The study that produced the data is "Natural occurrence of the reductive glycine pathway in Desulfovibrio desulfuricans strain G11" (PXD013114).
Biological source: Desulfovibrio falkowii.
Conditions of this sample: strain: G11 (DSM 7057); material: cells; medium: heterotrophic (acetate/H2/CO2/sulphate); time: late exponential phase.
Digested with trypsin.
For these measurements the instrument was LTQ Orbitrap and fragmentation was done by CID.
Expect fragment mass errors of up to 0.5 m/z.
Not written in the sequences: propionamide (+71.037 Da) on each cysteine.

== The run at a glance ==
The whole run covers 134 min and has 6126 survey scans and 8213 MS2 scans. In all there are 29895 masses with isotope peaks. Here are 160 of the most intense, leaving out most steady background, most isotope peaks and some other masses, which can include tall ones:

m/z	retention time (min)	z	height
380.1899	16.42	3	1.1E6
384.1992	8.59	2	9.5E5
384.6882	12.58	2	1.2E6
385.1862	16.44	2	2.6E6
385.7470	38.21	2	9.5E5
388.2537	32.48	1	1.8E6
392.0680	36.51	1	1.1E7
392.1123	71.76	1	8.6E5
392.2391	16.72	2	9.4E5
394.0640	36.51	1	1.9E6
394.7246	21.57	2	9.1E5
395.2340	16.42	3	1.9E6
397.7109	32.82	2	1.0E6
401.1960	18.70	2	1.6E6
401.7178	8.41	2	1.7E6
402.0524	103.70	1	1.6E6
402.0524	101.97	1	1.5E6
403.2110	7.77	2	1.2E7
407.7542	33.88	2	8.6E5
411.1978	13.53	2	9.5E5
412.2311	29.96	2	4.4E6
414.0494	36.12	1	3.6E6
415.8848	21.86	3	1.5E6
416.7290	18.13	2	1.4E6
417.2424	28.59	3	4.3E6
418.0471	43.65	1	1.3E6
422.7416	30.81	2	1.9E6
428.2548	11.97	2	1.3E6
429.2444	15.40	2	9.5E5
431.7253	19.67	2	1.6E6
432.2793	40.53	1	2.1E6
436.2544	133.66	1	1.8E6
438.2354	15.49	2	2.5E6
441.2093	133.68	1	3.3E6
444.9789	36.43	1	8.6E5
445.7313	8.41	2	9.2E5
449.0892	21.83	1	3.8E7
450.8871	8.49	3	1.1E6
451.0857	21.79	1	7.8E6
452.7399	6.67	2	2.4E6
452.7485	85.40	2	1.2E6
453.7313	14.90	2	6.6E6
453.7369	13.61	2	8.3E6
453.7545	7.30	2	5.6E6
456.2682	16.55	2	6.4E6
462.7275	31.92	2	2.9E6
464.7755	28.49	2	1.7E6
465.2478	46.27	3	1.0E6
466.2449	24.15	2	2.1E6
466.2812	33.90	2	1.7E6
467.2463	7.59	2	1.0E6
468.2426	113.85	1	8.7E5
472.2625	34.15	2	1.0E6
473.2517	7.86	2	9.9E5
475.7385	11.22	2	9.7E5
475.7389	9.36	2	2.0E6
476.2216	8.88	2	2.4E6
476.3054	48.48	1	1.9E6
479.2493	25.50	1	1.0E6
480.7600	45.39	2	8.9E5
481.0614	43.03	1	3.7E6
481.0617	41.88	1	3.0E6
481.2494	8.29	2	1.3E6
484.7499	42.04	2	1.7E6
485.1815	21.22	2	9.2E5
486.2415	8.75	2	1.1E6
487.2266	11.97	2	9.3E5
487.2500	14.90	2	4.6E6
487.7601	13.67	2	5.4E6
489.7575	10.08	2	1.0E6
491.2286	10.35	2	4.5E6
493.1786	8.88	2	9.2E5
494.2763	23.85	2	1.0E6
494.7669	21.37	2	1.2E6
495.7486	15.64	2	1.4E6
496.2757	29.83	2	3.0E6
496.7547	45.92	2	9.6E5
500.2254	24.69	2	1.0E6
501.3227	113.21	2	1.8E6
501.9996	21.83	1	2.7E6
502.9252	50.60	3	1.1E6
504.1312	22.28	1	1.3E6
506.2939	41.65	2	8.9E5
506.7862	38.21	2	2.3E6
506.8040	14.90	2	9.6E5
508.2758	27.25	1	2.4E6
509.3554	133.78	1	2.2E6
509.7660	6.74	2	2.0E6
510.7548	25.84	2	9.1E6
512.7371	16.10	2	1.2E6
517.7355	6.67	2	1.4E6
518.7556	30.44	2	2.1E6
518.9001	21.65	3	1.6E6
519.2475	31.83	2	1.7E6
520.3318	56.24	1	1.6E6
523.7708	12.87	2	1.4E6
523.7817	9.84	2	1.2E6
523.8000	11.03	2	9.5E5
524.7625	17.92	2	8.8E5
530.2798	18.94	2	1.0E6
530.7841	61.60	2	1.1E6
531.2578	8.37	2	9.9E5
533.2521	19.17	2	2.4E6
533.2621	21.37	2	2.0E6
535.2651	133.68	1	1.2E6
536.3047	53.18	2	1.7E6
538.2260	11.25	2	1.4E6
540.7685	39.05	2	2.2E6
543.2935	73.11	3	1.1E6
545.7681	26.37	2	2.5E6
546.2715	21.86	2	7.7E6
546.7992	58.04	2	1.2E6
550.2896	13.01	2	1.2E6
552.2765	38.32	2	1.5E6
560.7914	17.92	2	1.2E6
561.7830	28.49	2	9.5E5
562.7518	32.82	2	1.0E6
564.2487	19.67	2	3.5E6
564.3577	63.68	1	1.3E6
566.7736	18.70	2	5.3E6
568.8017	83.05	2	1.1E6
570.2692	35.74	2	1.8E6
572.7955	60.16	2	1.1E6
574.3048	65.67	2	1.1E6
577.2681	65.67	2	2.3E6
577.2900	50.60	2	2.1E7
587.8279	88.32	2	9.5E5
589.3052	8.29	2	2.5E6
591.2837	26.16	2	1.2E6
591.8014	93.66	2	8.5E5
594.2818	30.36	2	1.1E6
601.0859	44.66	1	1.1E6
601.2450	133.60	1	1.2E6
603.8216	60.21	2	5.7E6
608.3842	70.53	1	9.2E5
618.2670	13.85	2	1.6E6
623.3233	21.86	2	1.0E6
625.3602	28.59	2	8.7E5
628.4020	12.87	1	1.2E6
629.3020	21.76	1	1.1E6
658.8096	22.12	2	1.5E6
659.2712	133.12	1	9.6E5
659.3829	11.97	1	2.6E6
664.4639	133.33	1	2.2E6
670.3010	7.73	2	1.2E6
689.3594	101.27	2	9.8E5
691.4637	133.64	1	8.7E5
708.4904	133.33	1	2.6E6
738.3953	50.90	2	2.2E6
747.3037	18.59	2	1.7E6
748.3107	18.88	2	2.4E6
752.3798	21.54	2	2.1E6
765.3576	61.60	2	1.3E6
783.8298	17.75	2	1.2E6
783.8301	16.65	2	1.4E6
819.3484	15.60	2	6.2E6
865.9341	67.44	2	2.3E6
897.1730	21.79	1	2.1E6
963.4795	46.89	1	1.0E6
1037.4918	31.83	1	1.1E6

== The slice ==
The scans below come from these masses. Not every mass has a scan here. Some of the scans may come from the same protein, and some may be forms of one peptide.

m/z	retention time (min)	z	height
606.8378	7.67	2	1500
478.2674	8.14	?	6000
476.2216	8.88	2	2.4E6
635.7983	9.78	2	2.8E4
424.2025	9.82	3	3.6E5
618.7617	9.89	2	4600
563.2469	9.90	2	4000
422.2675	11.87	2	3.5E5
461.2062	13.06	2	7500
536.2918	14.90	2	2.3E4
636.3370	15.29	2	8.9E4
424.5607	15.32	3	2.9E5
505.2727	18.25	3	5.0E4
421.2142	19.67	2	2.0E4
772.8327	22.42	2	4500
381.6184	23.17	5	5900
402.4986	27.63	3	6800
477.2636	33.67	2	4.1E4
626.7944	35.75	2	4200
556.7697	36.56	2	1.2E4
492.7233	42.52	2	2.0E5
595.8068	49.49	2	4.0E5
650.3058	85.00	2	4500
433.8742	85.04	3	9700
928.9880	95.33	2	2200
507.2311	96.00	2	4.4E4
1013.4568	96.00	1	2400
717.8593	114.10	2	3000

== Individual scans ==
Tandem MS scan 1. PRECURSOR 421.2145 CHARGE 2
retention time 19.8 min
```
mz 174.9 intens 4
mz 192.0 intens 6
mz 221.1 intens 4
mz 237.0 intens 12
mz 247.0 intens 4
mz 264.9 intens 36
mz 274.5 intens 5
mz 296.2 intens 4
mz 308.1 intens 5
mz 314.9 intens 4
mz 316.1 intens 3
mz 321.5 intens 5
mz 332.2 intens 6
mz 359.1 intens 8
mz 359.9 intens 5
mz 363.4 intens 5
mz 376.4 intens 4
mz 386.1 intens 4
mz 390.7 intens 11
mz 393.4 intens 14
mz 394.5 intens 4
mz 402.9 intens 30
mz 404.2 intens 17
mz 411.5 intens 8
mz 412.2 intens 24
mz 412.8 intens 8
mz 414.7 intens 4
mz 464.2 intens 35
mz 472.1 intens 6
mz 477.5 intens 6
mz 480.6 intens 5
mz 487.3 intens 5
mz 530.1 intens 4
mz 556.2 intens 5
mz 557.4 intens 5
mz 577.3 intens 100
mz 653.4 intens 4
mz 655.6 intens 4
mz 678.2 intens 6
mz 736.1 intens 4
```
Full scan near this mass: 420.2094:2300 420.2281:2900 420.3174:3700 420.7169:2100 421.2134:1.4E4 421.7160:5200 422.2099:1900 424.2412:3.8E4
Candidate: YTIAM[Oxidation]AR (0.99)
Matched peaks:
```
mz 174.9 intens 4 y1
mz 192.0 intens 6 ?
mz 221.1 intens 4 ?
mz 237.0 intens 12 a2
mz 247.0 intens 4 b2-H2O
mz 264.9 intens 36 b2
mz 274.5 intens 5 ?
mz 296.2 intens 4 ?
mz 308.1 intens 5 ?
mz 314.9 intens 4 ?
mz 316.1 intens 3 ?
mz 321.5 intens 5 ?
mz 332.2 intens 6 ?
mz 359.1 intens 8 ?
mz 359.9 intens 5 ?
mz 363.4 intens 5 ?
mz 376.4 intens 4 ?
mz 386.1 intens 4 ?
mz 390.7 intens 11 ?
mz 393.4 intens 14 y3
mz 394.5 intens 4 y3 13C
mz 402.9 intens 30 ?
mz 404.2 intens 17 ?
mz 411.5 intens 8 ?
mz 412.2 intens 24 precursor-H2O 2+
mz 412.8 intens 8 ?
mz 414.7 intens 4 ?
mz 464.2 intens 35 y4
mz 472.1 intens 6 ?
mz 477.5 intens 6 ?
mz 480.6 intens 5 ?
mz 487.3 intens 5 ?
mz 530.1 intens 4 ?
mz 556.2 intens 5 ?
mz 557.4 intens 5 ?
mz 577.3 intens 100 y5
mz 653.4 intens 4 ?
mz 655.6 intens 4 ?
mz 678.2 intens 6 y6
mz 736.1 intens 4 ?
```

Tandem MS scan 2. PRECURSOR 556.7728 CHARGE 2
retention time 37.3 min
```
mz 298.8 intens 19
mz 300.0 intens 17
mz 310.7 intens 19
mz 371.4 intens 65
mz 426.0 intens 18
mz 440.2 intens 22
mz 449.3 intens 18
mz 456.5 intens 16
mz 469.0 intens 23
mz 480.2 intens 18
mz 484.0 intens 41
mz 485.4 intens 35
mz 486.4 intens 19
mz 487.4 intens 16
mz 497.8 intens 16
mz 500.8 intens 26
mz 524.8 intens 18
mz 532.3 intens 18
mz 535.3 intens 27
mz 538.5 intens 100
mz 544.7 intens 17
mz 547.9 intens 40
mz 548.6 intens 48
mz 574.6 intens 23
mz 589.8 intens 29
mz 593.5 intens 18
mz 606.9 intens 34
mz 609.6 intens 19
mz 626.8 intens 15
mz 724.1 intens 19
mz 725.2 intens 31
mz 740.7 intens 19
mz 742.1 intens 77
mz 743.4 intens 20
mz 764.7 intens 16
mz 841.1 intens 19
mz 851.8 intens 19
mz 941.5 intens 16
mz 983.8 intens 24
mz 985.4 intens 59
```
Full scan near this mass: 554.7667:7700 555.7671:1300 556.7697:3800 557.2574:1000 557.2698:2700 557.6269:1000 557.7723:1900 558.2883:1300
Candidate: KGYYDDVPR (0.95)
Matched peaks:
```
mz 298.8 intens 19 ?
mz 300.0 intens 17 ?
mz 310.7 intens 19 ?
mz 371.4 intens 65 y3
mz 426.0 intens 18 ?
mz 440.2 intens 22 ?
mz 449.3 intens 18 ?
mz 456.5 intens 16 ?
mz 469.0 intens 23 ?
mz 480.2 intens 18 ?
mz 484.0 intens 41 ?
mz 485.4 intens 35 ?
mz 486.4 intens 19 ?
mz 487.4 intens 16 ?
mz 497.8 intens 16 ?
mz 500.8 intens 26 ?
mz 524.8 intens 18 ?
mz 532.3 intens 18 ?
mz 535.3 intens 27 ?
mz 538.5 intens 100 ?
mz 544.7 intens 17 ?
mz 547.9 intens 40 precursor-H2O 2+
mz 548.6 intens 48 precursor-NH3 2+
mz 574.6 intens 23 ?
mz 589.8 intens 29 ?
mz 593.5 intens 18 ?
mz 606.9 intens 34 ?
mz 609.6 intens 19 ?
mz 626.8 intens 15 ?
mz 724.1 intens 19 b6-H2O
mz 725.2 intens 31 b6-NH3
mz 740.7 intens 19 ?
mz 742.1 intens 77 b6
mz 743.4 intens 20 ?
mz 764.7 intens 16 ?
mz 841.1 intens 19 ?
mz 851.8 intens 19 ?
mz 941.5 intens 16 ?
mz 983.8 intens 24 ?
mz 985.4 intens 59 ?
```

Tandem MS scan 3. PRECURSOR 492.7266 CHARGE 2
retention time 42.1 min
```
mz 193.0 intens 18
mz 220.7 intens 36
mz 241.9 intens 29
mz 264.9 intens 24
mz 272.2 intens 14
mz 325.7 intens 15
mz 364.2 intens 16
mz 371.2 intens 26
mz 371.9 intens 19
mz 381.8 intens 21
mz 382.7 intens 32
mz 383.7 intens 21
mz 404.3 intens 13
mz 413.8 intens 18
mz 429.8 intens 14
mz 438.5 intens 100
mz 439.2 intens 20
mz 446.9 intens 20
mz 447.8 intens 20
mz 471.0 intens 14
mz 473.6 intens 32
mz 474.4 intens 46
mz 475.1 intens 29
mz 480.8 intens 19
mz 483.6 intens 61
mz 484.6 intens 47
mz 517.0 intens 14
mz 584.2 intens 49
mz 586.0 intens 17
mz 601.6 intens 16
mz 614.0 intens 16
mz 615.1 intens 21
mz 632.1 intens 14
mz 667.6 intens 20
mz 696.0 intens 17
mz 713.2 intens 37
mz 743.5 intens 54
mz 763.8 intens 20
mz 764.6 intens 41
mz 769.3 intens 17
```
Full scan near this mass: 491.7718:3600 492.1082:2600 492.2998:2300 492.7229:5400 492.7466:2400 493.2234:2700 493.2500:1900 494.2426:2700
Candidate: GYYDDVPR (0.90)
Matched peaks:
```
mz 193.0 intens 18 a2
mz 220.7 intens 36 ?
mz 241.9 intens 29 ?
mz 264.9 intens 24 ?
mz 272.2 intens 14 y2
mz 325.7 intens 15 ?
mz 364.2 intens 16 ?
mz 371.2 intens 26 y3
mz 371.9 intens 19 ?
mz 381.8 intens 21 ?
mz 382.7 intens 32 y6 2+
mz 383.7 intens 21 ?
mz 404.3 intens 13 ?
mz 413.8 intens 18 ?
mz 429.8 intens 14 ?
mz 438.5 intens 100 ?
mz 439.2 intens 20 ?
mz 446.9 intens 20 ?
mz 447.8 intens 20 ?
mz 471.0 intens 14 ?
mz 473.6 intens 32 ?
mz 474.4 intens 46 ?
mz 475.1 intens 29 ?
mz 480.8 intens 19 ?
mz 483.6 intens 61 precursor-H2O 2+
mz 484.6 intens 47 ?
mz 517.0 intens 14 ?
mz 584.2 intens 49 ?
mz 586.0 intens 17 ?
mz 601.6 intens 16 ?
mz 614.0 intens 16 b5
mz 615.1 intens 21 ?
mz 632.1 intens 14 ?
mz 667.6 intens 20 ?
mz 696.0 intens 17 ?
mz 713.2 intens 37 b6
mz 743.5 intens 54 ?
mz 763.8 intens 20 ?
mz 764.6 intens 41 y6
mz 769.3 intens 17 ?
```

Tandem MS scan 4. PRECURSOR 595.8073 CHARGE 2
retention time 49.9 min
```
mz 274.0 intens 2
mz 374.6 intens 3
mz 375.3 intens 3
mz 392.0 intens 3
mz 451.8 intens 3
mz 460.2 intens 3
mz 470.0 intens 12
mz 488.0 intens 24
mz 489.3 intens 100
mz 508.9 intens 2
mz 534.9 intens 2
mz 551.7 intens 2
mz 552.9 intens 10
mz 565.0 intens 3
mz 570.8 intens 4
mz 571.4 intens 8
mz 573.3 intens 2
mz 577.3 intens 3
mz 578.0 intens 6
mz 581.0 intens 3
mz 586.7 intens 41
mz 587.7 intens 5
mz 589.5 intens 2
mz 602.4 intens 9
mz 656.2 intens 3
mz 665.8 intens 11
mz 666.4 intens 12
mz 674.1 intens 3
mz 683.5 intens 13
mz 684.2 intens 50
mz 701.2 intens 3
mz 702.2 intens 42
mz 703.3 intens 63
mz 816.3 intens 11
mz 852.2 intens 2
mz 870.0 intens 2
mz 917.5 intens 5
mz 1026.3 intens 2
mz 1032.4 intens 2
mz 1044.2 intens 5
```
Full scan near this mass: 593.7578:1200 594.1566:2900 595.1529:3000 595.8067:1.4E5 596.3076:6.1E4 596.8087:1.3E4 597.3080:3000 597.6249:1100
Candidate: TGDTLTIPACK (0.99)
Matched peaks:
```
mz 274.0 intens 2 b3
mz 374.6 intens 3 ?
mz 375.3 intens 3 ?
mz 392.0 intens 3 y3
mz 451.8 intens 3 ?
mz 460.2 intens 3 a5
mz 470.0 intens 12 b5-H2O
mz 488.0 intens 24 b5
mz 489.3 intens 100 y4
mz 508.9 intens 2 ?
mz 534.9 intens 2 ?
mz 551.7 intens 2 ?
mz 552.9 intens 10 ?
mz 565.0 intens 3 ?
mz 570.8 intens 4 ?
mz 571.4 intens 8 ?
mz 573.3 intens 2 ?
mz 577.3 intens 3 ?
mz 578.0 intens 6 ?
mz 581.0 intens 3 ?
mz 586.7 intens 41 precursor-H2O 2+
mz 587.7 intens 5 ?
mz 589.5 intens 2 ?
mz 602.4 intens 9 y5
mz 656.2 intens 3 ?
mz 665.8 intens 11 ?
mz 666.4 intens 12 ?
mz 674.1 intens 3 ?
mz 683.5 intens 13 ?
mz 684.2 intens 50 b7-H2O
mz 701.2 intens 3 ?
mz 702.2 intens 42 b7
mz 703.3 intens 63 y6
mz 816.3 intens 11 y7
mz 852.2 intens 2 ?
mz 870.0 intens 2 ?
mz 917.5 intens 5 y8
mz 1026.3 intens 2 b10-H2O
mz 1032.4 intens 2 y9
mz 1044.2 intens 5 ?
```

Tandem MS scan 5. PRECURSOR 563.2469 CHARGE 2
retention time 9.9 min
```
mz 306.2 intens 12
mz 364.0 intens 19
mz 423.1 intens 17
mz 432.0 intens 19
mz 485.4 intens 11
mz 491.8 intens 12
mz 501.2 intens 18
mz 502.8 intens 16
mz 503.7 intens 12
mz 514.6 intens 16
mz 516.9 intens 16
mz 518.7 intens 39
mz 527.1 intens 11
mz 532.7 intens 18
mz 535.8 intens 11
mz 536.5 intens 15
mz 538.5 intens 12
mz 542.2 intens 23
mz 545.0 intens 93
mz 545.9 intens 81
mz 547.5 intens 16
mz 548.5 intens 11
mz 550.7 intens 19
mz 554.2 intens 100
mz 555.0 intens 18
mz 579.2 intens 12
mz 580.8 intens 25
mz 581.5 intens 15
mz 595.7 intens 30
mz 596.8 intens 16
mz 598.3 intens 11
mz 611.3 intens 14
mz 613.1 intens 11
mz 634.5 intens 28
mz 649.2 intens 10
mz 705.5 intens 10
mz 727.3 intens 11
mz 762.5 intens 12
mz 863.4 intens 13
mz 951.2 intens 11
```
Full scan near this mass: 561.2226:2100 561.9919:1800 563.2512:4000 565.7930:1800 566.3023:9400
Candidate: DFTQSNSGNR (0.98)
Matched peaks:
```
mz 306.2 intens 12 ?
mz 364.0 intens 19 b3
mz 423.1 intens 17 ?
mz 432.0 intens 19 ?
mz 485.4 intens 11 ?
mz 491.8 intens 12 ?
mz 501.2 intens 18 ?
mz 502.8 intens 16 ?
mz 503.7 intens 12 ?
mz 514.6 intens 16 ?
mz 516.9 intens 16 ?
mz 518.7 intens 39 ?
mz 527.1 intens 11 ?
mz 532.7 intens 18 ?
mz 535.8 intens 11 ?
mz 536.5 intens 15 ?
mz 538.5 intens 12 ?
mz 542.2 intens 23 ?
mz 545.0 intens 93 ?
mz 545.9 intens 81 ?
mz 547.5 intens 16 y5
mz 548.5 intens 11 ?
mz 550.7 intens 19 ?
mz 554.2 intens 100 precursor-H2O 2+
mz 555.0 intens 18 ?
mz 579.2 intens 12 b5
mz 580.8 intens 25 ?
mz 581.5 intens 15 ?
mz 595.7 intens 30 ?
mz 596.8 intens 16 ?
mz 598.3 intens 11 ?
mz 611.3 intens 14 ?
mz 613.1 intens 11 ?
mz 634.5 intens 28 y6
mz 649.2 intens 10 ?
mz 705.5 intens 10 ?
mz 727.3 intens 11 ?
mz 762.5 intens 12 y7
mz 863.4 intens 13 y8
mz 951.2 intens 11 ?
```

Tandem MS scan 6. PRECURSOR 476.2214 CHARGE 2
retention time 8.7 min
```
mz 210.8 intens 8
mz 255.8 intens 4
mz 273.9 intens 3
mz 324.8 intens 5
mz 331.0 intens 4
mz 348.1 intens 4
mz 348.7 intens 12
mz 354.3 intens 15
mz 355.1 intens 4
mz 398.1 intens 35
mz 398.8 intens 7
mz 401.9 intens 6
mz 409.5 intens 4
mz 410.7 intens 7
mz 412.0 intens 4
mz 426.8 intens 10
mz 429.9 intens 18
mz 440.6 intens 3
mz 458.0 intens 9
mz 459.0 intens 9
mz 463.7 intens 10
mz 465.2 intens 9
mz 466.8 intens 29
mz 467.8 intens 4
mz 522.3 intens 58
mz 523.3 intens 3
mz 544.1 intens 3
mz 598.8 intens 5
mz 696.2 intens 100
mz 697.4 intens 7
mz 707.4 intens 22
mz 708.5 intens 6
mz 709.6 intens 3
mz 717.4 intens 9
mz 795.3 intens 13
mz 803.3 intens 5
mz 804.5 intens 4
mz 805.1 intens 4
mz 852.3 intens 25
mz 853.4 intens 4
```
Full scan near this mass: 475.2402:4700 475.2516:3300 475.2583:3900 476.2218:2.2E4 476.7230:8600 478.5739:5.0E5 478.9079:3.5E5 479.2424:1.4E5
Candidate: VGVCGGSCK (0.99)
Matched peaks:
```
mz 210.8 intens 8 ?
mz 255.8 intens 4 ?
mz 273.9 intens 3 ?
mz 324.8 intens 5 ?
mz 331.0 intens 4 ?
mz 348.1 intens 4 ?
mz 348.7 intens 12 y6 2+
mz 354.3 intens 15 ?
mz 355.1 intens 4 ?
mz 398.1 intens 35 y7 2+
mz 398.8 intens 7 ?
mz 401.9 intens 6 ?
mz 409.5 intens 4 ?
mz 410.7 intens 7 ?
mz 412.0 intens 4 ?
mz 426.8 intens 10 y8 2+
mz 429.9 intens 18 ?
mz 440.6 intens 3 ?
mz 458.0 intens 9 ?
mz 459.0 intens 9 ?
mz 463.7 intens 10 ?
mz 465.2 intens 9 y4
mz 466.8 intens 29 ?
mz 467.8 intens 4 ?
mz 522.3 intens 58 y5
mz 523.3 intens 3 y5 13C
mz 544.1 intens 3 b6
mz 598.8 intens 5 ?
mz 696.2 intens 100 y6
mz 697.4 intens 7 y6 13C
mz 707.4 intens 22 ?
mz 708.5 intens 6 ?
mz 709.6 intens 3 ?
mz 717.4 intens 9 ?
mz 795.3 intens 13 y7
mz 803.3 intens 5 ?
mz 804.5 intens 4 ?
mz 805.1 intens 4 b8
mz 852.3 intens 25 y8
mz 853.4 intens 4 y8 13C
```

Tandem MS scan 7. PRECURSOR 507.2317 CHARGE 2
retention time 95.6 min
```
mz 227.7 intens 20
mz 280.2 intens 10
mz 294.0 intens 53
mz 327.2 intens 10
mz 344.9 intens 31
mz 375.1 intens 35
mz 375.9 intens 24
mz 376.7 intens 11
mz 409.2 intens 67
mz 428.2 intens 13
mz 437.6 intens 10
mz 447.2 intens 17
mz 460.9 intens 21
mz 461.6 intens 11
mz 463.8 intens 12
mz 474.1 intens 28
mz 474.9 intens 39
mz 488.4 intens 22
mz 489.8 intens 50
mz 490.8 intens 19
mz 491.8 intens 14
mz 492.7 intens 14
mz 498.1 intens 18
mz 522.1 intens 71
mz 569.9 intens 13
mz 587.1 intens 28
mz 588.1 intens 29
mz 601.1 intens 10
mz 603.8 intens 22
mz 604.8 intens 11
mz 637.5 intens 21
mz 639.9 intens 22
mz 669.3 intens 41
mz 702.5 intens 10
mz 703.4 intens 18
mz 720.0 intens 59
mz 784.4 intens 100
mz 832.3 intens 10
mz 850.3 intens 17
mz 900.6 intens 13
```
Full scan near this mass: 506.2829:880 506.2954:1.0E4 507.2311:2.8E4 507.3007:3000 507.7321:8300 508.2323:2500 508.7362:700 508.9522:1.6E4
Candidate: DNDFLDFK (0.99)
Matched peaks:
```
mz 227.7 intens 20 ?
mz 280.2 intens 10 ?
mz 294.0 intens 53 y2
mz 327.2 intens 10 ?
mz 344.9 intens 31 b3
mz 375.1 intens 35 ?
mz 375.9 intens 24 ?
mz 376.7 intens 11 ?
mz 409.2 intens 67 y3
mz 428.2 intens 13 ?
mz 437.6 intens 10 ?
mz 447.2 intens 17 ?
mz 460.9 intens 21 ?
mz 461.6 intens 11 ?
mz 463.8 intens 12 ?
mz 474.1 intens 28 b4-H2O
mz 474.9 intens 39 ?
mz 488.4 intens 22 ?
mz 489.8 intens 50 ?
mz 490.8 intens 19 ?
mz 491.8 intens 14 ?
mz 492.7 intens 14 ?
mz 498.1 intens 18 precursor-H2O 2+
mz 522.1 intens 71 y4
mz 569.9 intens 13 ?
mz 587.1 intens 28 b5-H2O
mz 588.1 intens 29 b5-NH3
mz 601.1 intens 10 ?
mz 603.8 intens 22 ?
mz 604.8 intens 11 ?
mz 637.5 intens 21 ?
mz 639.9 intens 22 ?
mz 669.3 intens 41 y5
mz 702.5 intens 10 ?
mz 703.4 intens 18 ?
mz 720.0 intens 59 b6
mz 784.4 intens 100 y6
mz 832.3 intens 10 ?
mz 850.3 intens 17 b7-NH3
mz 900.6 intens 13 ?
```

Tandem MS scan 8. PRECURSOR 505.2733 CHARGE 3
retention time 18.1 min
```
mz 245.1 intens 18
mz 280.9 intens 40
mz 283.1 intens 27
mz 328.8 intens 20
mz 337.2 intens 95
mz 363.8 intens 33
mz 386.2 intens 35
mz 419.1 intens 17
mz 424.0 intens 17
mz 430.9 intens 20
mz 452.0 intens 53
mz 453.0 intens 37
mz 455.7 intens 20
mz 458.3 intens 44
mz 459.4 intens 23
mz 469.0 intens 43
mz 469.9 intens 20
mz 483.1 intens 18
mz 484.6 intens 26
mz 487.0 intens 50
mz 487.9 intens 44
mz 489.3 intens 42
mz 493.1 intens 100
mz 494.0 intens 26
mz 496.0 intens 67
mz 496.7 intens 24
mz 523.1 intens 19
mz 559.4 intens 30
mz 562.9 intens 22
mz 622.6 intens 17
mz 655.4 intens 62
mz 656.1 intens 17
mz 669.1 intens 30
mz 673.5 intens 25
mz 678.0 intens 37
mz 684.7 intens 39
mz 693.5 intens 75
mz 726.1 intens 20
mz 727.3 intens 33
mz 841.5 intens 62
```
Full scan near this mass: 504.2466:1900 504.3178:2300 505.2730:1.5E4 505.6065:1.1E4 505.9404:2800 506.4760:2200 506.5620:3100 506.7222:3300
Candidate: AAIRNEADNGLKNK (0.90)
Matched peaks:
```
mz 245.1 intens 18 ?
mz 280.9 intens 40 ?
mz 283.1 intens 27 ?
mz 328.8 intens 20 ?
mz 337.2 intens 95 ?
mz 363.8 intens 33 b7 2+
mz 386.2 intens 35 ?
mz 419.1 intens 17 ?
mz 424.0 intens 17 ?
mz 430.9 intens 20 ?
mz 452.0 intens 53 ?
mz 453.0 intens 37 ?
mz 455.7 intens 20 ?
mz 458.3 intens 44 y12 3+
mz 459.4 intens 23 ?
mz 469.0 intens 43 ?
mz 469.9 intens 20 ?
mz 483.1 intens 18 ?
mz 484.6 intens 26 ?
mz 487.0 intens 50 ?
mz 487.9 intens 44 ?
mz 489.3 intens 42 ?
mz 493.1 intens 100 ?
mz 494.0 intens 26 ?
mz 496.0 intens 67 ?
mz 496.7 intens 24 ?
mz 523.1 intens 19 ?
mz 559.4 intens 30 y5
mz 562.9 intens 22 ?
mz 622.6 intens 17 ?
mz 655.4 intens 62 b6
mz 656.1 intens 17 ?
mz 669.1 intens 30 ?
mz 673.5 intens 25 y6
mz 678.0 intens 37 ?
mz 684.7 intens 39 b13 2+
mz 693.5 intens 75 ?
mz 726.1 intens 20 ?
mz 727.3 intens 33 ?
mz 841.5 intens 62 b8
```

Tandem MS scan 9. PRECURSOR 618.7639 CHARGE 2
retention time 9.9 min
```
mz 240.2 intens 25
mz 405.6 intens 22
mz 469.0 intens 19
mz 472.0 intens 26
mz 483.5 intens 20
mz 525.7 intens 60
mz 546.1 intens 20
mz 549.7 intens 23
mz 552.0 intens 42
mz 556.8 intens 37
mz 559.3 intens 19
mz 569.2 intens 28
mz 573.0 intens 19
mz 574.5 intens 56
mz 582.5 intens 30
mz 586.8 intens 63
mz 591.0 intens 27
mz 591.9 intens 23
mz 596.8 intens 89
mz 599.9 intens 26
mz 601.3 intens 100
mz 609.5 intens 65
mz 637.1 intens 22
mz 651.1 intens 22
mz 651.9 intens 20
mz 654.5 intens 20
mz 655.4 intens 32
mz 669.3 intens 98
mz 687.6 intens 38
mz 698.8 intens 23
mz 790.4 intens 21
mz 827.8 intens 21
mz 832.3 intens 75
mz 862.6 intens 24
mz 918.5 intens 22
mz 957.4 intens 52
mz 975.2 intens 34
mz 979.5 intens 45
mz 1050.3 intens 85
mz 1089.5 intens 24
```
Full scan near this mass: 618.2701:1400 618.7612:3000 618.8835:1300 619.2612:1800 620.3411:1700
Candidate: VSAM[Oxidation]YSSSSCK (0.99)
Matched peaks:
```
mz 240.2 intens 25 b3-H2O
mz 405.6 intens 22 ?
mz 469.0 intens 19 ?
mz 472.0 intens 26 ?
mz 483.5 intens 20 ?
mz 525.7 intens 60 y9 2+
mz 546.1 intens 20 ?
mz 549.7 intens 23 ?
mz 552.0 intens 42 ?
mz 556.8 intens 37 ?
mz 559.3 intens 19 ?
mz 569.2 intens 28 y10 2+
mz 573.0 intens 19 ?
mz 574.5 intens 56 ?
mz 582.5 intens 30 y5
mz 586.8 intens 63 ?
mz 591.0 intens 27 ?
mz 591.9 intens 23 ?
mz 596.8 intens 89 ?
mz 599.9 intens 26 ?
mz 601.3 intens 100 ?
mz 609.5 intens 65 precursor-H2O 2+
mz 637.1 intens 22 ?
mz 651.1 intens 22 ?
mz 651.9 intens 20 ?
mz 654.5 intens 20 ?
mz 655.4 intens 32 b6
mz 669.3 intens 98 y6
mz 687.6 intens 38 ?
mz 698.8 intens 23 ?
mz 790.4 intens 21 ?
mz 827.8 intens 21 ?
mz 832.3 intens 75 y7
mz 862.6 intens 24 ?
mz 918.5 intens 22 ?
mz 957.4 intens 52 ?
mz 975.2 intens 34 ?
mz 979.5 intens 45 y8
mz 1050.3 intens 85 y9
mz 1089.5 intens 24 ?
```

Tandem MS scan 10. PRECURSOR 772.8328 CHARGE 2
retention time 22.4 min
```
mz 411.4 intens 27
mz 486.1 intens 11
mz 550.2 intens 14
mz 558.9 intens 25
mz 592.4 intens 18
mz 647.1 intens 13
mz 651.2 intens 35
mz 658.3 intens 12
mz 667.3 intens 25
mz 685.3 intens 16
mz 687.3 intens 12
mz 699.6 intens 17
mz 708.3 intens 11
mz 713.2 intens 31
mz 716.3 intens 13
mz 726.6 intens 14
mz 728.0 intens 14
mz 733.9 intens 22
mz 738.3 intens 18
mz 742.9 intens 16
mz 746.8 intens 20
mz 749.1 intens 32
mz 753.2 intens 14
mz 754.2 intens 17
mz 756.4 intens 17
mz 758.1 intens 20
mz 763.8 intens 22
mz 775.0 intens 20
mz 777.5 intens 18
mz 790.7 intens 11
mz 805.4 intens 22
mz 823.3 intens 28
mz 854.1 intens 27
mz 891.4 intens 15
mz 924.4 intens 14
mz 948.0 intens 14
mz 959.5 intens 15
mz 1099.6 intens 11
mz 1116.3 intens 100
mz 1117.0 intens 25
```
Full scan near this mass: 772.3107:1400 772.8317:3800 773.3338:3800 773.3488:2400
Candidate: ENGQPQNCGGQWR (0.90)
Matched peaks:
```
mz 411.4 intens 27 b4-H2O
mz 486.1 intens 11 ?
mz 550.2 intens 14 ?
mz 558.9 intens 25 y9 2+
mz 592.4 intens 18 ?
mz 647.1 intens 13 ?
mz 651.2 intens 35 y11 2+
mz 658.3 intens 12 ?
mz 667.3 intens 25 ?
mz 685.3 intens 16 ?
mz 687.3 intens 12 ?
mz 699.6 intens 17 ?
mz 708.3 intens 11 ?
mz 713.2 intens 31 ?
mz 716.3 intens 13 ?
mz 726.6 intens 14 ?
mz 728.0 intens 14 ?
mz 733.9 intens 22 ?
mz 738.3 intens 18 ?
mz 742.9 intens 16 ?
mz 746.8 intens 20 ?
mz 749.1 intens 32 ?
mz 753.2 intens 14 ?
mz 754.2 intens 17 ?
mz 756.4 intens 17 ?
mz 758.1 intens 20 ?
mz 763.8 intens 22 ?
mz 775.0 intens 20 ?
mz 777.5 intens 18 y6
mz 790.7 intens 11 ?
mz 805.4 intens 22 ?
mz 823.3 intens 28 ?
mz 854.1 intens 27 ?
mz 891.4 intens 15 y7
mz 924.4 intens 14 b8-H2O
mz 948.0 intens 14 ?
mz 959.5 intens 15 ?
mz 1099.6 intens 11 ?
mz 1116.3 intens 100 y9
mz 1117.0 intens 25 ?
```

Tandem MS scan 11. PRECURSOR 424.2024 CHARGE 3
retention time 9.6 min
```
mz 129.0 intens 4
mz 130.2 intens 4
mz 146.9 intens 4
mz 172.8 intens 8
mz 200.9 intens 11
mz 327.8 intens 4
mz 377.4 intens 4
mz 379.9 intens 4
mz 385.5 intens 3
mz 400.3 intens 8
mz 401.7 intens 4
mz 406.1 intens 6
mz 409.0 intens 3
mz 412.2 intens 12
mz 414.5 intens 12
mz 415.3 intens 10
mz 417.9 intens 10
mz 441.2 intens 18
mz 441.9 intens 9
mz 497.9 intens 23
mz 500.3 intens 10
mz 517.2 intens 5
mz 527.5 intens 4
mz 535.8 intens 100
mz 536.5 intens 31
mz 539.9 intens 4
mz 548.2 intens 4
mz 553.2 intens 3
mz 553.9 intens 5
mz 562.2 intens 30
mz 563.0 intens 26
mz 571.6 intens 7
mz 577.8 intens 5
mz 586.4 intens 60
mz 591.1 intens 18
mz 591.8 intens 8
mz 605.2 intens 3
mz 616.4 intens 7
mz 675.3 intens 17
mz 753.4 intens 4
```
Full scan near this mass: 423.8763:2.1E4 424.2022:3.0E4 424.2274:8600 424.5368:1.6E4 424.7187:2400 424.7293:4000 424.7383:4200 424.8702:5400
Candidate: VTAGNHCDNLR (0.99)
Matched peaks:
```
mz 129.0 intens 4 ?
mz 130.2 intens 4 ?
mz 146.9 intens 4 ?
mz 172.8 intens 8 ?
mz 200.9 intens 11 ?
mz 327.8 intens 4 ?
mz 377.4 intens 4 ?
mz 379.9 intens 4 ?
mz 385.5 intens 3 ?
mz 400.3 intens 8 ?
mz 401.7 intens 4 ?
mz 406.1 intens 6 ?
mz 409.0 intens 3 ?
mz 412.2 intens 12 ?
mz 414.5 intens 12 y6 2+
mz 415.3 intens 10 ?
mz 417.9 intens 10 ?
mz 441.2 intens 18 ?
mz 441.9 intens 9 ?
mz 497.9 intens 23 ?
mz 500.3 intens 10 y8 2+ or y4-NH3
mz 517.2 intens 5 y4
mz 527.5 intens 4 ?
mz 535.8 intens 100 y9 2+
mz 536.5 intens 31 ?
mz 539.9 intens 4 ?
mz 548.2 intens 4 ?
mz 553.2 intens 3 ?
mz 553.9 intens 5 ?
mz 562.2 intens 30 b6-H2O
mz 563.0 intens 26 ?
mz 571.6 intens 7 ?
mz 577.8 intens 5 ?
mz 586.4 intens 60 y10 2+
mz 591.1 intens 18 ?
mz 591.8 intens 8 ?
mz 605.2 intens 3 ?
mz 616.4 intens 7 ?
mz 675.3 intens 17 ?
mz 753.4 intens 4 ?
```

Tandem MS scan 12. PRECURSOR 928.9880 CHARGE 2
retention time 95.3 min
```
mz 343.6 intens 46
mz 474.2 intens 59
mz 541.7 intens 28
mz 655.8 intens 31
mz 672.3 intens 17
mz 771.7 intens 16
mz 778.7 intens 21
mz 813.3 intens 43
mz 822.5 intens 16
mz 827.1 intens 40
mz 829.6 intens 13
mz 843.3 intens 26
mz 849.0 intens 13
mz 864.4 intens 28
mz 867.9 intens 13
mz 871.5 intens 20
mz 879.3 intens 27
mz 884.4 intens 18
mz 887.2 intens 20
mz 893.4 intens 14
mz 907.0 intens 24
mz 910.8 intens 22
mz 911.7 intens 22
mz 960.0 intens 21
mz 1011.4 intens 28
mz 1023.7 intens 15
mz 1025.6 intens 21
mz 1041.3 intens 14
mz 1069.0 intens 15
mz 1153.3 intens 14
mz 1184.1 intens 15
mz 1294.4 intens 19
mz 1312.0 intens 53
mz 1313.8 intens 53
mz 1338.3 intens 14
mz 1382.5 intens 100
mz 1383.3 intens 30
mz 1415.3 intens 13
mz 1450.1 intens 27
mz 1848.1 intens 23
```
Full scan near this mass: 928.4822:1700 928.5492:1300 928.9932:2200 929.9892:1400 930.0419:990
Candidate: no peptide assigned

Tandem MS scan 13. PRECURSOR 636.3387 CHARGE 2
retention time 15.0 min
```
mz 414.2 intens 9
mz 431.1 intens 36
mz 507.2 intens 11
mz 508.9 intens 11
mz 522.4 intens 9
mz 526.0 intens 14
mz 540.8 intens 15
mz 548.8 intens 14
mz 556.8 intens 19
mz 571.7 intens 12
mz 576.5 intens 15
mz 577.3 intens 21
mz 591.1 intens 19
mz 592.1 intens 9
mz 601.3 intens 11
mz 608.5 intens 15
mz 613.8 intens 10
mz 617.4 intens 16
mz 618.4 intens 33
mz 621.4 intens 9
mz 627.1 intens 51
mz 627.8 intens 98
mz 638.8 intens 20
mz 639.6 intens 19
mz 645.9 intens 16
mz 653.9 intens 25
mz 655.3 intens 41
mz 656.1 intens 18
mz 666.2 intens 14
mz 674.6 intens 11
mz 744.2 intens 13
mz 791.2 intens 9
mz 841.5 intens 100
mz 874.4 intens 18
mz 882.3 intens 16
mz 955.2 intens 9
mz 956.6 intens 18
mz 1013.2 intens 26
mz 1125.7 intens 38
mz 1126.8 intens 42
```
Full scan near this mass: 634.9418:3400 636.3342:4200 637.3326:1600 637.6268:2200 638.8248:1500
Candidate: AAIRNEADNGLK (0.99)
Matched peaks:
```
mz 414.2 intens 9 y4-NH3
mz 431.1 intens 36 y4 or y8 2+
mz 507.2 intens 11 ?
mz 508.9 intens 11 y9 2+
mz 522.4 intens 9 ?
mz 526.0 intens 14 ?
mz 540.8 intens 15 ?
mz 548.8 intens 14 ?
mz 556.8 intens 19 ?
mz 571.7 intens 12 ?
mz 576.5 intens 15 ?
mz 577.3 intens 21 ?
mz 591.1 intens 19 ?
mz 592.1 intens 9 ?
mz 601.3 intens 11 ?
mz 608.5 intens 15 ?
mz 613.8 intens 10 ?
mz 617.4 intens 16 y6
mz 618.4 intens 33 ?
mz 621.4 intens 9 ?
mz 627.1 intens 51 ?
mz 627.8 intens 98 precursor-H2O 2+
mz 638.8 intens 20 ?
mz 639.6 intens 19 ?
mz 645.9 intens 16 ?
mz 653.9 intens 25 ?
mz 655.3 intens 41 b6
mz 656.1 intens 18 b6 13C
mz 666.2 intens 14 ?
mz 674.6 intens 11 ?
mz 744.2 intens 13 ?
mz 791.2 intens 9 ?
mz 841.5 intens 100 b8
mz 874.4 intens 18 ?
mz 882.3 intens 16 ?
mz 955.2 intens 9 ?
mz 956.6 intens 18 ?
mz 1013.2 intens 26 ?
mz 1125.7 intens 38 b11
mz 1126.8 intens 42 ?
```

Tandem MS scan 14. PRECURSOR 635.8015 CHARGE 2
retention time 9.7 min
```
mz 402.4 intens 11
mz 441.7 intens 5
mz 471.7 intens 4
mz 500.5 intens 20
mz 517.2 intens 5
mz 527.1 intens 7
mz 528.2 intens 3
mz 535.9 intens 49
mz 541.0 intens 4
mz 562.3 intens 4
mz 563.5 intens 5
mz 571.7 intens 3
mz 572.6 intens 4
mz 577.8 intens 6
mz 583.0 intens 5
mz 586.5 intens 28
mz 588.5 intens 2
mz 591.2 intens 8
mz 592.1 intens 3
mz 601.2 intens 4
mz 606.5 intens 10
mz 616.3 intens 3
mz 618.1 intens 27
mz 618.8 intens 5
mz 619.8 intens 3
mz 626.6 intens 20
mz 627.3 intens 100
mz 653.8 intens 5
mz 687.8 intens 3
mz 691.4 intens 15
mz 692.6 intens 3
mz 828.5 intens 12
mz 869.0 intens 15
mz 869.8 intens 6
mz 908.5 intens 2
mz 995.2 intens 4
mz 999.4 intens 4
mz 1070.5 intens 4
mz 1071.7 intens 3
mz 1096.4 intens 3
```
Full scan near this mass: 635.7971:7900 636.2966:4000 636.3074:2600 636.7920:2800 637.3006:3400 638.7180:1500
Same neutral mass as scan 11, at another charge and at about the same time. The peaks in common include scan 11's y4, y9 2+ and y10 2+.
Candidate: VTAGNHCDNLR (0.99)
Matched peaks:
```
mz 402.4 intens 11 y3
mz 441.7 intens 5 ?
mz 471.7 intens 4 y7 2+
mz 500.5 intens 20 y8 2+
mz 517.2 intens 5 y4
mz 527.1 intens 7 ?
mz 528.2 intens 3 ?
mz 535.9 intens 49 y9 2+
mz 541.0 intens 4 ?
mz 562.3 intens 4 b6-H2O
mz 563.5 intens 5 ?
mz 571.7 intens 3 ?
mz 572.6 intens 4 ?
mz 577.8 intens 6 ?
mz 583.0 intens 5 ?
mz 586.5 intens 28 y10 2+
mz 588.5 intens 2 ?
mz 591.2 intens 8 ?
mz 592.1 intens 3 ?
mz 601.2 intens 4 ?
mz 606.5 intens 10 ?
mz 616.3 intens 3 ?
mz 618.1 intens 27 ?
mz 618.8 intens 5 ?
mz 619.8 intens 3 ?
mz 626.6 intens 20 ?
mz 627.3 intens 100 precursor-H2O 2+
mz 653.8 intens 5 ?
mz 687.8 intens 3 ?
mz 691.4 intens 15 y5
mz 692.6 intens 3 y5 13C
mz 828.5 intens 12 y6
mz 869.0 intens 15 ?
mz 869.8 intens 6 ?
mz 908.5 intens 2 ?
mz 995.2 intens 4 ?
mz 999.4 intens 4 y8
mz 1070.5 intens 4 y9
mz 1071.7 intens 3 ?
mz 1096.4 intens 3 b10
```

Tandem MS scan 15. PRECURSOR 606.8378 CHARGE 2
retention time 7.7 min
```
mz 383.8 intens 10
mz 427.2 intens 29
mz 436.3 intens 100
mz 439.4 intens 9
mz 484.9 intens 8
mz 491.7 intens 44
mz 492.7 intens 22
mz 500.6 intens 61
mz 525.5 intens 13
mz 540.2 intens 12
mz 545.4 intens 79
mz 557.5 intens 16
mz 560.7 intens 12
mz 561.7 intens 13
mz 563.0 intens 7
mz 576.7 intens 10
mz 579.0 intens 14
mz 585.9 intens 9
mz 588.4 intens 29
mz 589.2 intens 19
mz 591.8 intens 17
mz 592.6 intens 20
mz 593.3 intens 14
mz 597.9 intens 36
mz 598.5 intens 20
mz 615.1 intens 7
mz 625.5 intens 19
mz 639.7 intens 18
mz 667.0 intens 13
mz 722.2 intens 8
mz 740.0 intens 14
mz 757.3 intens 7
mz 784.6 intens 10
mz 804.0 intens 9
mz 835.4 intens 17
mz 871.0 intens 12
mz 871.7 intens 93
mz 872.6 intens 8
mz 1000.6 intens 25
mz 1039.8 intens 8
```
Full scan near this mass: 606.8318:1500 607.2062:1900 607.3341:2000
Candidate: VIEPTKGGQQR (0.99)
Matched peaks:
```
mz 383.8 intens 10 ?
mz 427.2 intens 29 ?
mz 436.3 intens 100 y8 2+
mz 439.4 intens 9 b4
mz 484.9 intens 8 ?
mz 491.7 intens 44 ?
mz 492.7 intens 22 ?
mz 500.6 intens 61 ?
mz 525.5 intens 13 ?
mz 540.2 intens 12 b5
mz 545.4 intens 79 y5
mz 557.5 intens 16 y10 2+
mz 560.7 intens 12 ?
mz 561.7 intens 13 ?
mz 563.0 intens 7 ?
mz 576.7 intens 10 ?
mz 579.0 intens 14 ?
mz 585.9 intens 9 ?
mz 588.4 intens 29 ?
mz 589.2 intens 19 ?
mz 591.8 intens 17 ?
mz 592.6 intens 20 ?
mz 593.3 intens 14 ?
mz 597.9 intens 36 precursor-H2O 2+
mz 598.5 intens 20 ?
mz 615.1 intens 7 ?
mz 625.5 intens 19 ?
mz 639.7 intens 18 ?
mz 667.0 intens 13 ?
mz 722.2 intens 8 ?
mz 740.0 intens 14 ?
mz 757.3 intens 7 y7-NH3
mz 784.6 intens 10 ?
mz 804.0 intens 9 ?
mz 835.4 intens 17 ?
mz 871.0 intens 12 ?
mz 871.7 intens 93 y8
mz 872.6 intens 8 y8 13C
mz 1000.6 intens 25 y9
mz 1039.8 intens 8 ?
```

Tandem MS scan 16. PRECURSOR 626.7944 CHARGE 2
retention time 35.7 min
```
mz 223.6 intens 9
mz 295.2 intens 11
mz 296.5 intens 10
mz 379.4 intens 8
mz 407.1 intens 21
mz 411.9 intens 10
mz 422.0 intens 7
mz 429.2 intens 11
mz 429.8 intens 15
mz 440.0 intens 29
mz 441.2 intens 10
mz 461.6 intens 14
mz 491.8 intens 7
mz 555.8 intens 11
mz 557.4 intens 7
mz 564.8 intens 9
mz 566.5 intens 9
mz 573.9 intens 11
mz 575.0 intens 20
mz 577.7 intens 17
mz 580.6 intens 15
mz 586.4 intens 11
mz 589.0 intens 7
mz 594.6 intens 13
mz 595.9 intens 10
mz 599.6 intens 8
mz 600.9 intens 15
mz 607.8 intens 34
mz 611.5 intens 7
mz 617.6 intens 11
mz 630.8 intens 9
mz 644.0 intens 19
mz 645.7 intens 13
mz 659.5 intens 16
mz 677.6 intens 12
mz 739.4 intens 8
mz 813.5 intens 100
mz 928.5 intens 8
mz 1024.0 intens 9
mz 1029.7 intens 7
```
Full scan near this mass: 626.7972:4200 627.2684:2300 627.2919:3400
Candidate: no confident match

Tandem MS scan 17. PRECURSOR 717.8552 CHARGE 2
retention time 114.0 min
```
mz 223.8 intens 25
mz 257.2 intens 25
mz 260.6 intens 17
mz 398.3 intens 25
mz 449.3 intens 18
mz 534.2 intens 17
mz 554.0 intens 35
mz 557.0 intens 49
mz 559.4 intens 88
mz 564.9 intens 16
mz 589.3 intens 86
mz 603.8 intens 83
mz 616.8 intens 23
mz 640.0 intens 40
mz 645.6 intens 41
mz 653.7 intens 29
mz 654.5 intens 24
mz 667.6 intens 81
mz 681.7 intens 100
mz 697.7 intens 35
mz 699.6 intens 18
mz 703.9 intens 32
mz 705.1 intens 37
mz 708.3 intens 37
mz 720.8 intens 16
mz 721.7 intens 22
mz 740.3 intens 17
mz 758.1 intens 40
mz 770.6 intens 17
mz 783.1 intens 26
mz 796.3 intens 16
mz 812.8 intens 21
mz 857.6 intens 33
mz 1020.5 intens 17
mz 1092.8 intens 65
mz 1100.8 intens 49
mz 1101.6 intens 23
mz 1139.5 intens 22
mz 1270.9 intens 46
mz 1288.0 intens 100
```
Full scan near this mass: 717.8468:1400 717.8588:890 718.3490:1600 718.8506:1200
Candidate: DLNMDCIVAEIK (0.90)
Matched peaks:
```
mz 223.8 intens 25 ?
mz 257.2 intens 25 ?
mz 260.6 intens 17 ?
mz 398.3 intens 25 ?
mz 449.3 intens 18 ?
mz 534.2 intens 17 ?
mz 554.0 intens 35 ?
mz 557.0 intens 49 ?
mz 559.4 intens 88 y5
mz 564.9 intens 16 ?
mz 589.3 intens 86 b5
mz 603.8 intens 83 y10 2+
mz 616.8 intens 23 ?
mz 640.0 intens 40 ?
mz 645.6 intens 41 ?
mz 653.7 intens 29 ?
mz 654.5 intens 24 ?
mz 667.6 intens 81 ?
mz 681.7 intens 100 ?
mz 697.7 intens 35 ?
mz 699.6 intens 18 ?
mz 703.9 intens 32 ?
mz 705.1 intens 37 ?
mz 708.3 intens 37 ?
mz 720.8 intens 16 ?
mz 721.7 intens 22 ?
mz 740.3 intens 17 ?
mz 758.1 intens 40 ?
mz 770.6 intens 17 ?
mz 783.1 intens 26 ?
mz 796.3 intens 16 ?
mz 812.8 intens 21 ?
mz 857.6 intens 33 ?
mz 1020.5 intens 17 ?
mz 1092.8 intens 65 y9
mz 1100.8 intens 49 ?
mz 1101.6 intens 23 ?
mz 1139.5 intens 22 ?
mz 1270.9 intens 46 ?
mz 1288.0 intens 100 ?
```

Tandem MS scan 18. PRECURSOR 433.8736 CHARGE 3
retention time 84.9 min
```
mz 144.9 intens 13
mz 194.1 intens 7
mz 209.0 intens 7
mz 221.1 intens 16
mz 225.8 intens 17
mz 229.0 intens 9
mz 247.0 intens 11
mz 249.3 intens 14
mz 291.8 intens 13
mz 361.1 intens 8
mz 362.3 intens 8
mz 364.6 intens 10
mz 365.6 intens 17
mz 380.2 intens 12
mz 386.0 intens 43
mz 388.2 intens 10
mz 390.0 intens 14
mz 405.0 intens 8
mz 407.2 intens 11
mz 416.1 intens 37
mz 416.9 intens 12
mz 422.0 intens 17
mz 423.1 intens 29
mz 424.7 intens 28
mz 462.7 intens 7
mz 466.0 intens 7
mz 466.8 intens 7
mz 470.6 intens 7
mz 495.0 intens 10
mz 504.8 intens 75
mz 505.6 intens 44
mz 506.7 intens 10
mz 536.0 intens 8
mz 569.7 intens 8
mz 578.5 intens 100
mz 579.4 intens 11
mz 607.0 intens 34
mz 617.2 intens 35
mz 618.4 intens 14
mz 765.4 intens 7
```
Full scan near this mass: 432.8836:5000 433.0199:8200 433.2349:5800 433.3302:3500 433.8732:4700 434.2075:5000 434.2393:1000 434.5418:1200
Candidate: SGFYDGTIFHR (0.99)
Matched peaks:
```
mz 144.9 intens 13 b2
mz 194.1 intens 7 ?
mz 209.0 intens 7 ?
mz 221.1 intens 16 ?
mz 225.8 intens 17 ?
mz 229.0 intens 9 ?
mz 247.0 intens 11 ?
mz 249.3 intens 14 ?
mz 291.8 intens 13 ?
mz 361.1 intens 8 ?
mz 362.3 intens 8 ?
mz 364.6 intens 10 b7 2+
mz 365.6 intens 17 y6 2+
mz 380.2 intens 12 ?
mz 386.0 intens 43 y9 3+
mz 388.2 intens 10 ?
mz 390.0 intens 14 ?
mz 405.0 intens 8 y10 3+
mz 407.2 intens 11 ?
mz 416.1 intens 37 ?
mz 416.9 intens 12 ?
mz 422.0 intens 17 ?
mz 423.1 intens 29 y7 2+
mz 424.7 intens 28 ?
mz 462.7 intens 7 ?
mz 466.0 intens 7 ?
mz 466.8 intens 7 ?
mz 470.6 intens 7 ?
mz 495.0 intens 10 b9 2+
mz 504.8 intens 75 y8 2+
mz 505.6 intens 44 ?
mz 506.7 intens 10 ?
mz 536.0 intens 8 ?
mz 569.7 intens 8 ?
mz 578.5 intens 100 y9 2+
mz 579.4 intens 11 ?
mz 607.0 intens 34 y10 2+
mz 617.2 intens 35 ?
mz 618.4 intens 14 ?
mz 765.4 intens 7 ?
```

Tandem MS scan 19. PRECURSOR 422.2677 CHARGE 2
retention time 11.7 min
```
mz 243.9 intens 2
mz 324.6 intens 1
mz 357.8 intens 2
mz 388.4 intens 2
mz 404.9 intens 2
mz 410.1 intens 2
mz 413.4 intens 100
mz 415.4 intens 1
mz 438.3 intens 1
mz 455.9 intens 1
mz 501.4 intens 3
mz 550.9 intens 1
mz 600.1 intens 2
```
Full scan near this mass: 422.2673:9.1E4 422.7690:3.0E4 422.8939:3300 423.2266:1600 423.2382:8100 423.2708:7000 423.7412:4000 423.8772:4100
Candidate: ENVIIKK (0.99)
Matched peaks:
```
mz 243.9 intens 2 ?
mz 324.6 intens 1 ?
mz 357.8 intens 2 y6 2+
mz 388.4 intens 2 ?
mz 404.9 intens 2 ?
mz 410.1 intens 2 ?
mz 413.4 intens 100 precursor-H2O 2+
mz 415.4 intens 1 ?
mz 438.3 intens 1 ?
mz 455.9 intens 1 ?
mz 501.4 intens 3 y4
mz 550.9 intens 1 ?
mz 600.1 intens 2 ?
```

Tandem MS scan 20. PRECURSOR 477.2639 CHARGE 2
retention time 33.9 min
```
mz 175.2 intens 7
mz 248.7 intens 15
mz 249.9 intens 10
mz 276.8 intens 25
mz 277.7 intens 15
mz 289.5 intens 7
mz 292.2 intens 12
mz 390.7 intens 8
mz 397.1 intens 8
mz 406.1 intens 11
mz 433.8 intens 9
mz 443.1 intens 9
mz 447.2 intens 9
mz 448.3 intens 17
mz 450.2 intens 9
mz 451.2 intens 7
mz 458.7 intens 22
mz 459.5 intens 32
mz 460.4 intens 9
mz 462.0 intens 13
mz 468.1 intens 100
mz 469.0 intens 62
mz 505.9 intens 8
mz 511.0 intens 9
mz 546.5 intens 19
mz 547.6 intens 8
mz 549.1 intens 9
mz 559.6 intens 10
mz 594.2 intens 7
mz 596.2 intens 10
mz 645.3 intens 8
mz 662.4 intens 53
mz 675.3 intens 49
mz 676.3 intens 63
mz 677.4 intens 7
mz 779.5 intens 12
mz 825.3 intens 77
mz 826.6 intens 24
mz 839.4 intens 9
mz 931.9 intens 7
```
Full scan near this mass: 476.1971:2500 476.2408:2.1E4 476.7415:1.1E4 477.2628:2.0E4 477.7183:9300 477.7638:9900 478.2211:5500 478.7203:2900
Candidate: KYTIAMAR (0.98)
Matched peaks:
```
mz 175.2 intens 7 y1
mz 248.7 intens 15 ?
mz 249.9 intens 10 ?
mz 276.8 intens 25 ?
mz 277.7 intens 15 ?
mz 289.5 intens 7 b5 2+
mz 292.2 intens 12 b2
mz 390.7 intens 8 ?
mz 397.1 intens 8 ?
mz 406.1 intens 11 ?
mz 433.8 intens 9 ?
mz 443.1 intens 9 ?
mz 447.2 intens 9 ?
mz 448.3 intens 17 y4
mz 450.2 intens 9 ?
mz 451.2 intens 7 ?
mz 458.7 intens 22 ?
mz 459.5 intens 32 ?
mz 460.4 intens 9 ?
mz 462.0 intens 13 ?
mz 468.1 intens 100 precursor-H2O 2+
mz 469.0 intens 62 ?
mz 505.9 intens 8 ?
mz 511.0 intens 9 ?
mz 546.5 intens 19 ?
mz 547.6 intens 8 ?
mz 549.1 intens 9 ?
mz 559.6 intens 10 ?
mz 594.2 intens 7 ?
mz 596.2 intens 10 ?
mz 645.3 intens 8 y6-NH3
mz 662.4 intens 53 y6
mz 675.3 intens 49 ?
mz 676.3 intens 63 ?
mz 677.4 intens 7 ?
mz 779.5 intens 12 b7
mz 825.3 intens 77 y7
mz 826.6 intens 24 ?
mz 839.4 intens 9 ?
mz 931.9 intens 7 ?
```

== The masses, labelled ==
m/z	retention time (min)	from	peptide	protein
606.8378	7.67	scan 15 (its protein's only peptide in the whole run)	VIEPTKGGQQR	nusG (rests on one peptide)
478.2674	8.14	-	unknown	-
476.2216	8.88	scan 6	VGVCGGSCK	-
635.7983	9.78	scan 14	VTAGNHCDNLR	-
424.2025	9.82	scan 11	VTAGNHCDNLR	-
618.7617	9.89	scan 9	VSAM[Oxidation]YSSSSCK	-
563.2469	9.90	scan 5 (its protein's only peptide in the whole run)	DFTQSNSGNR	pyruvate carboxylase (A0ABQ0E6H1) (rests on one peptide)
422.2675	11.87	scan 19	ENVIIKK	Peptidyl-prolyl cis-trans isomerase (A0ABQ0E9F6)
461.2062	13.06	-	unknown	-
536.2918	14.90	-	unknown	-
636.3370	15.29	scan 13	AAIRNEADNGLK	Peptidyl-prolyl cis-trans isomerase (A0ABQ0E9F6)
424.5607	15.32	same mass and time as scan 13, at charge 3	AAIRNEADNGLK	Peptidyl-prolyl cis-trans isomerase (A0ABQ0E9F6)
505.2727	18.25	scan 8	AAIRNEADNGLKNK	Peptidyl-prolyl cis-trans isomerase (A0ABQ0E9F6)
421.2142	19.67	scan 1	YTIAM[Oxidation]AR	Peptidyl-prolyl cis-trans isomerase (A0ABQ0E9F6)
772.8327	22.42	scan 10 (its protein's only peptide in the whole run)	ENGQPQNCGGQWR	FLG2 of Homo sapiens, a contaminant (rests on one peptide)
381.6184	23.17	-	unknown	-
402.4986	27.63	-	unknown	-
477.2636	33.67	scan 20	KYTIAMAR	Peptidyl-prolyl cis-trans isomerase (A0ABQ0E9F6)
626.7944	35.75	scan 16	unknown	-
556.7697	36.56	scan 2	KGYYDDVPR	Peptidyl-prolyl cis-trans isomerase (A0ABQ0E9F6)
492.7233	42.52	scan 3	GYYDDVPR	Peptidyl-prolyl cis-trans isomerase (A0ABQ0E9F6)
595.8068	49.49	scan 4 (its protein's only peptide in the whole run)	TGDTLTIPACK	HU family DNA-binding protein (A0ABQ0E7S4) (rests on one peptide)
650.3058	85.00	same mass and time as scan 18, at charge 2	SGFYDGTIFHR	Peptidyl-prolyl cis-trans isomerase (A0ABQ0E9F6)
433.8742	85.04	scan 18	SGFYDGTIFHR	Peptidyl-prolyl cis-trans isomerase (A0ABQ0E9F6)
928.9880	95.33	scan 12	unknown	-
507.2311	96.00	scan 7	DNDFLDFK	Peptidyl-prolyl cis-trans isomerase (A0ABQ0E9F6)
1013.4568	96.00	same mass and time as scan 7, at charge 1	DNDFLDFK	Peptidyl-prolyl cis-trans isomerase (A0ABQ0E9F6)
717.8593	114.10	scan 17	DLNMDCIVAEIK	-

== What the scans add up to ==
- Scans 1, 2, 3, 7, 8, 13, 18, 19 and 20: 9 peptides of Peptidyl-prolyl cis-trans isomerase (Defa_17950, A0ABQ0E9F6). These scans cover residues 68-78, 101-122, 139-146 and 179-194 of its 199 residues.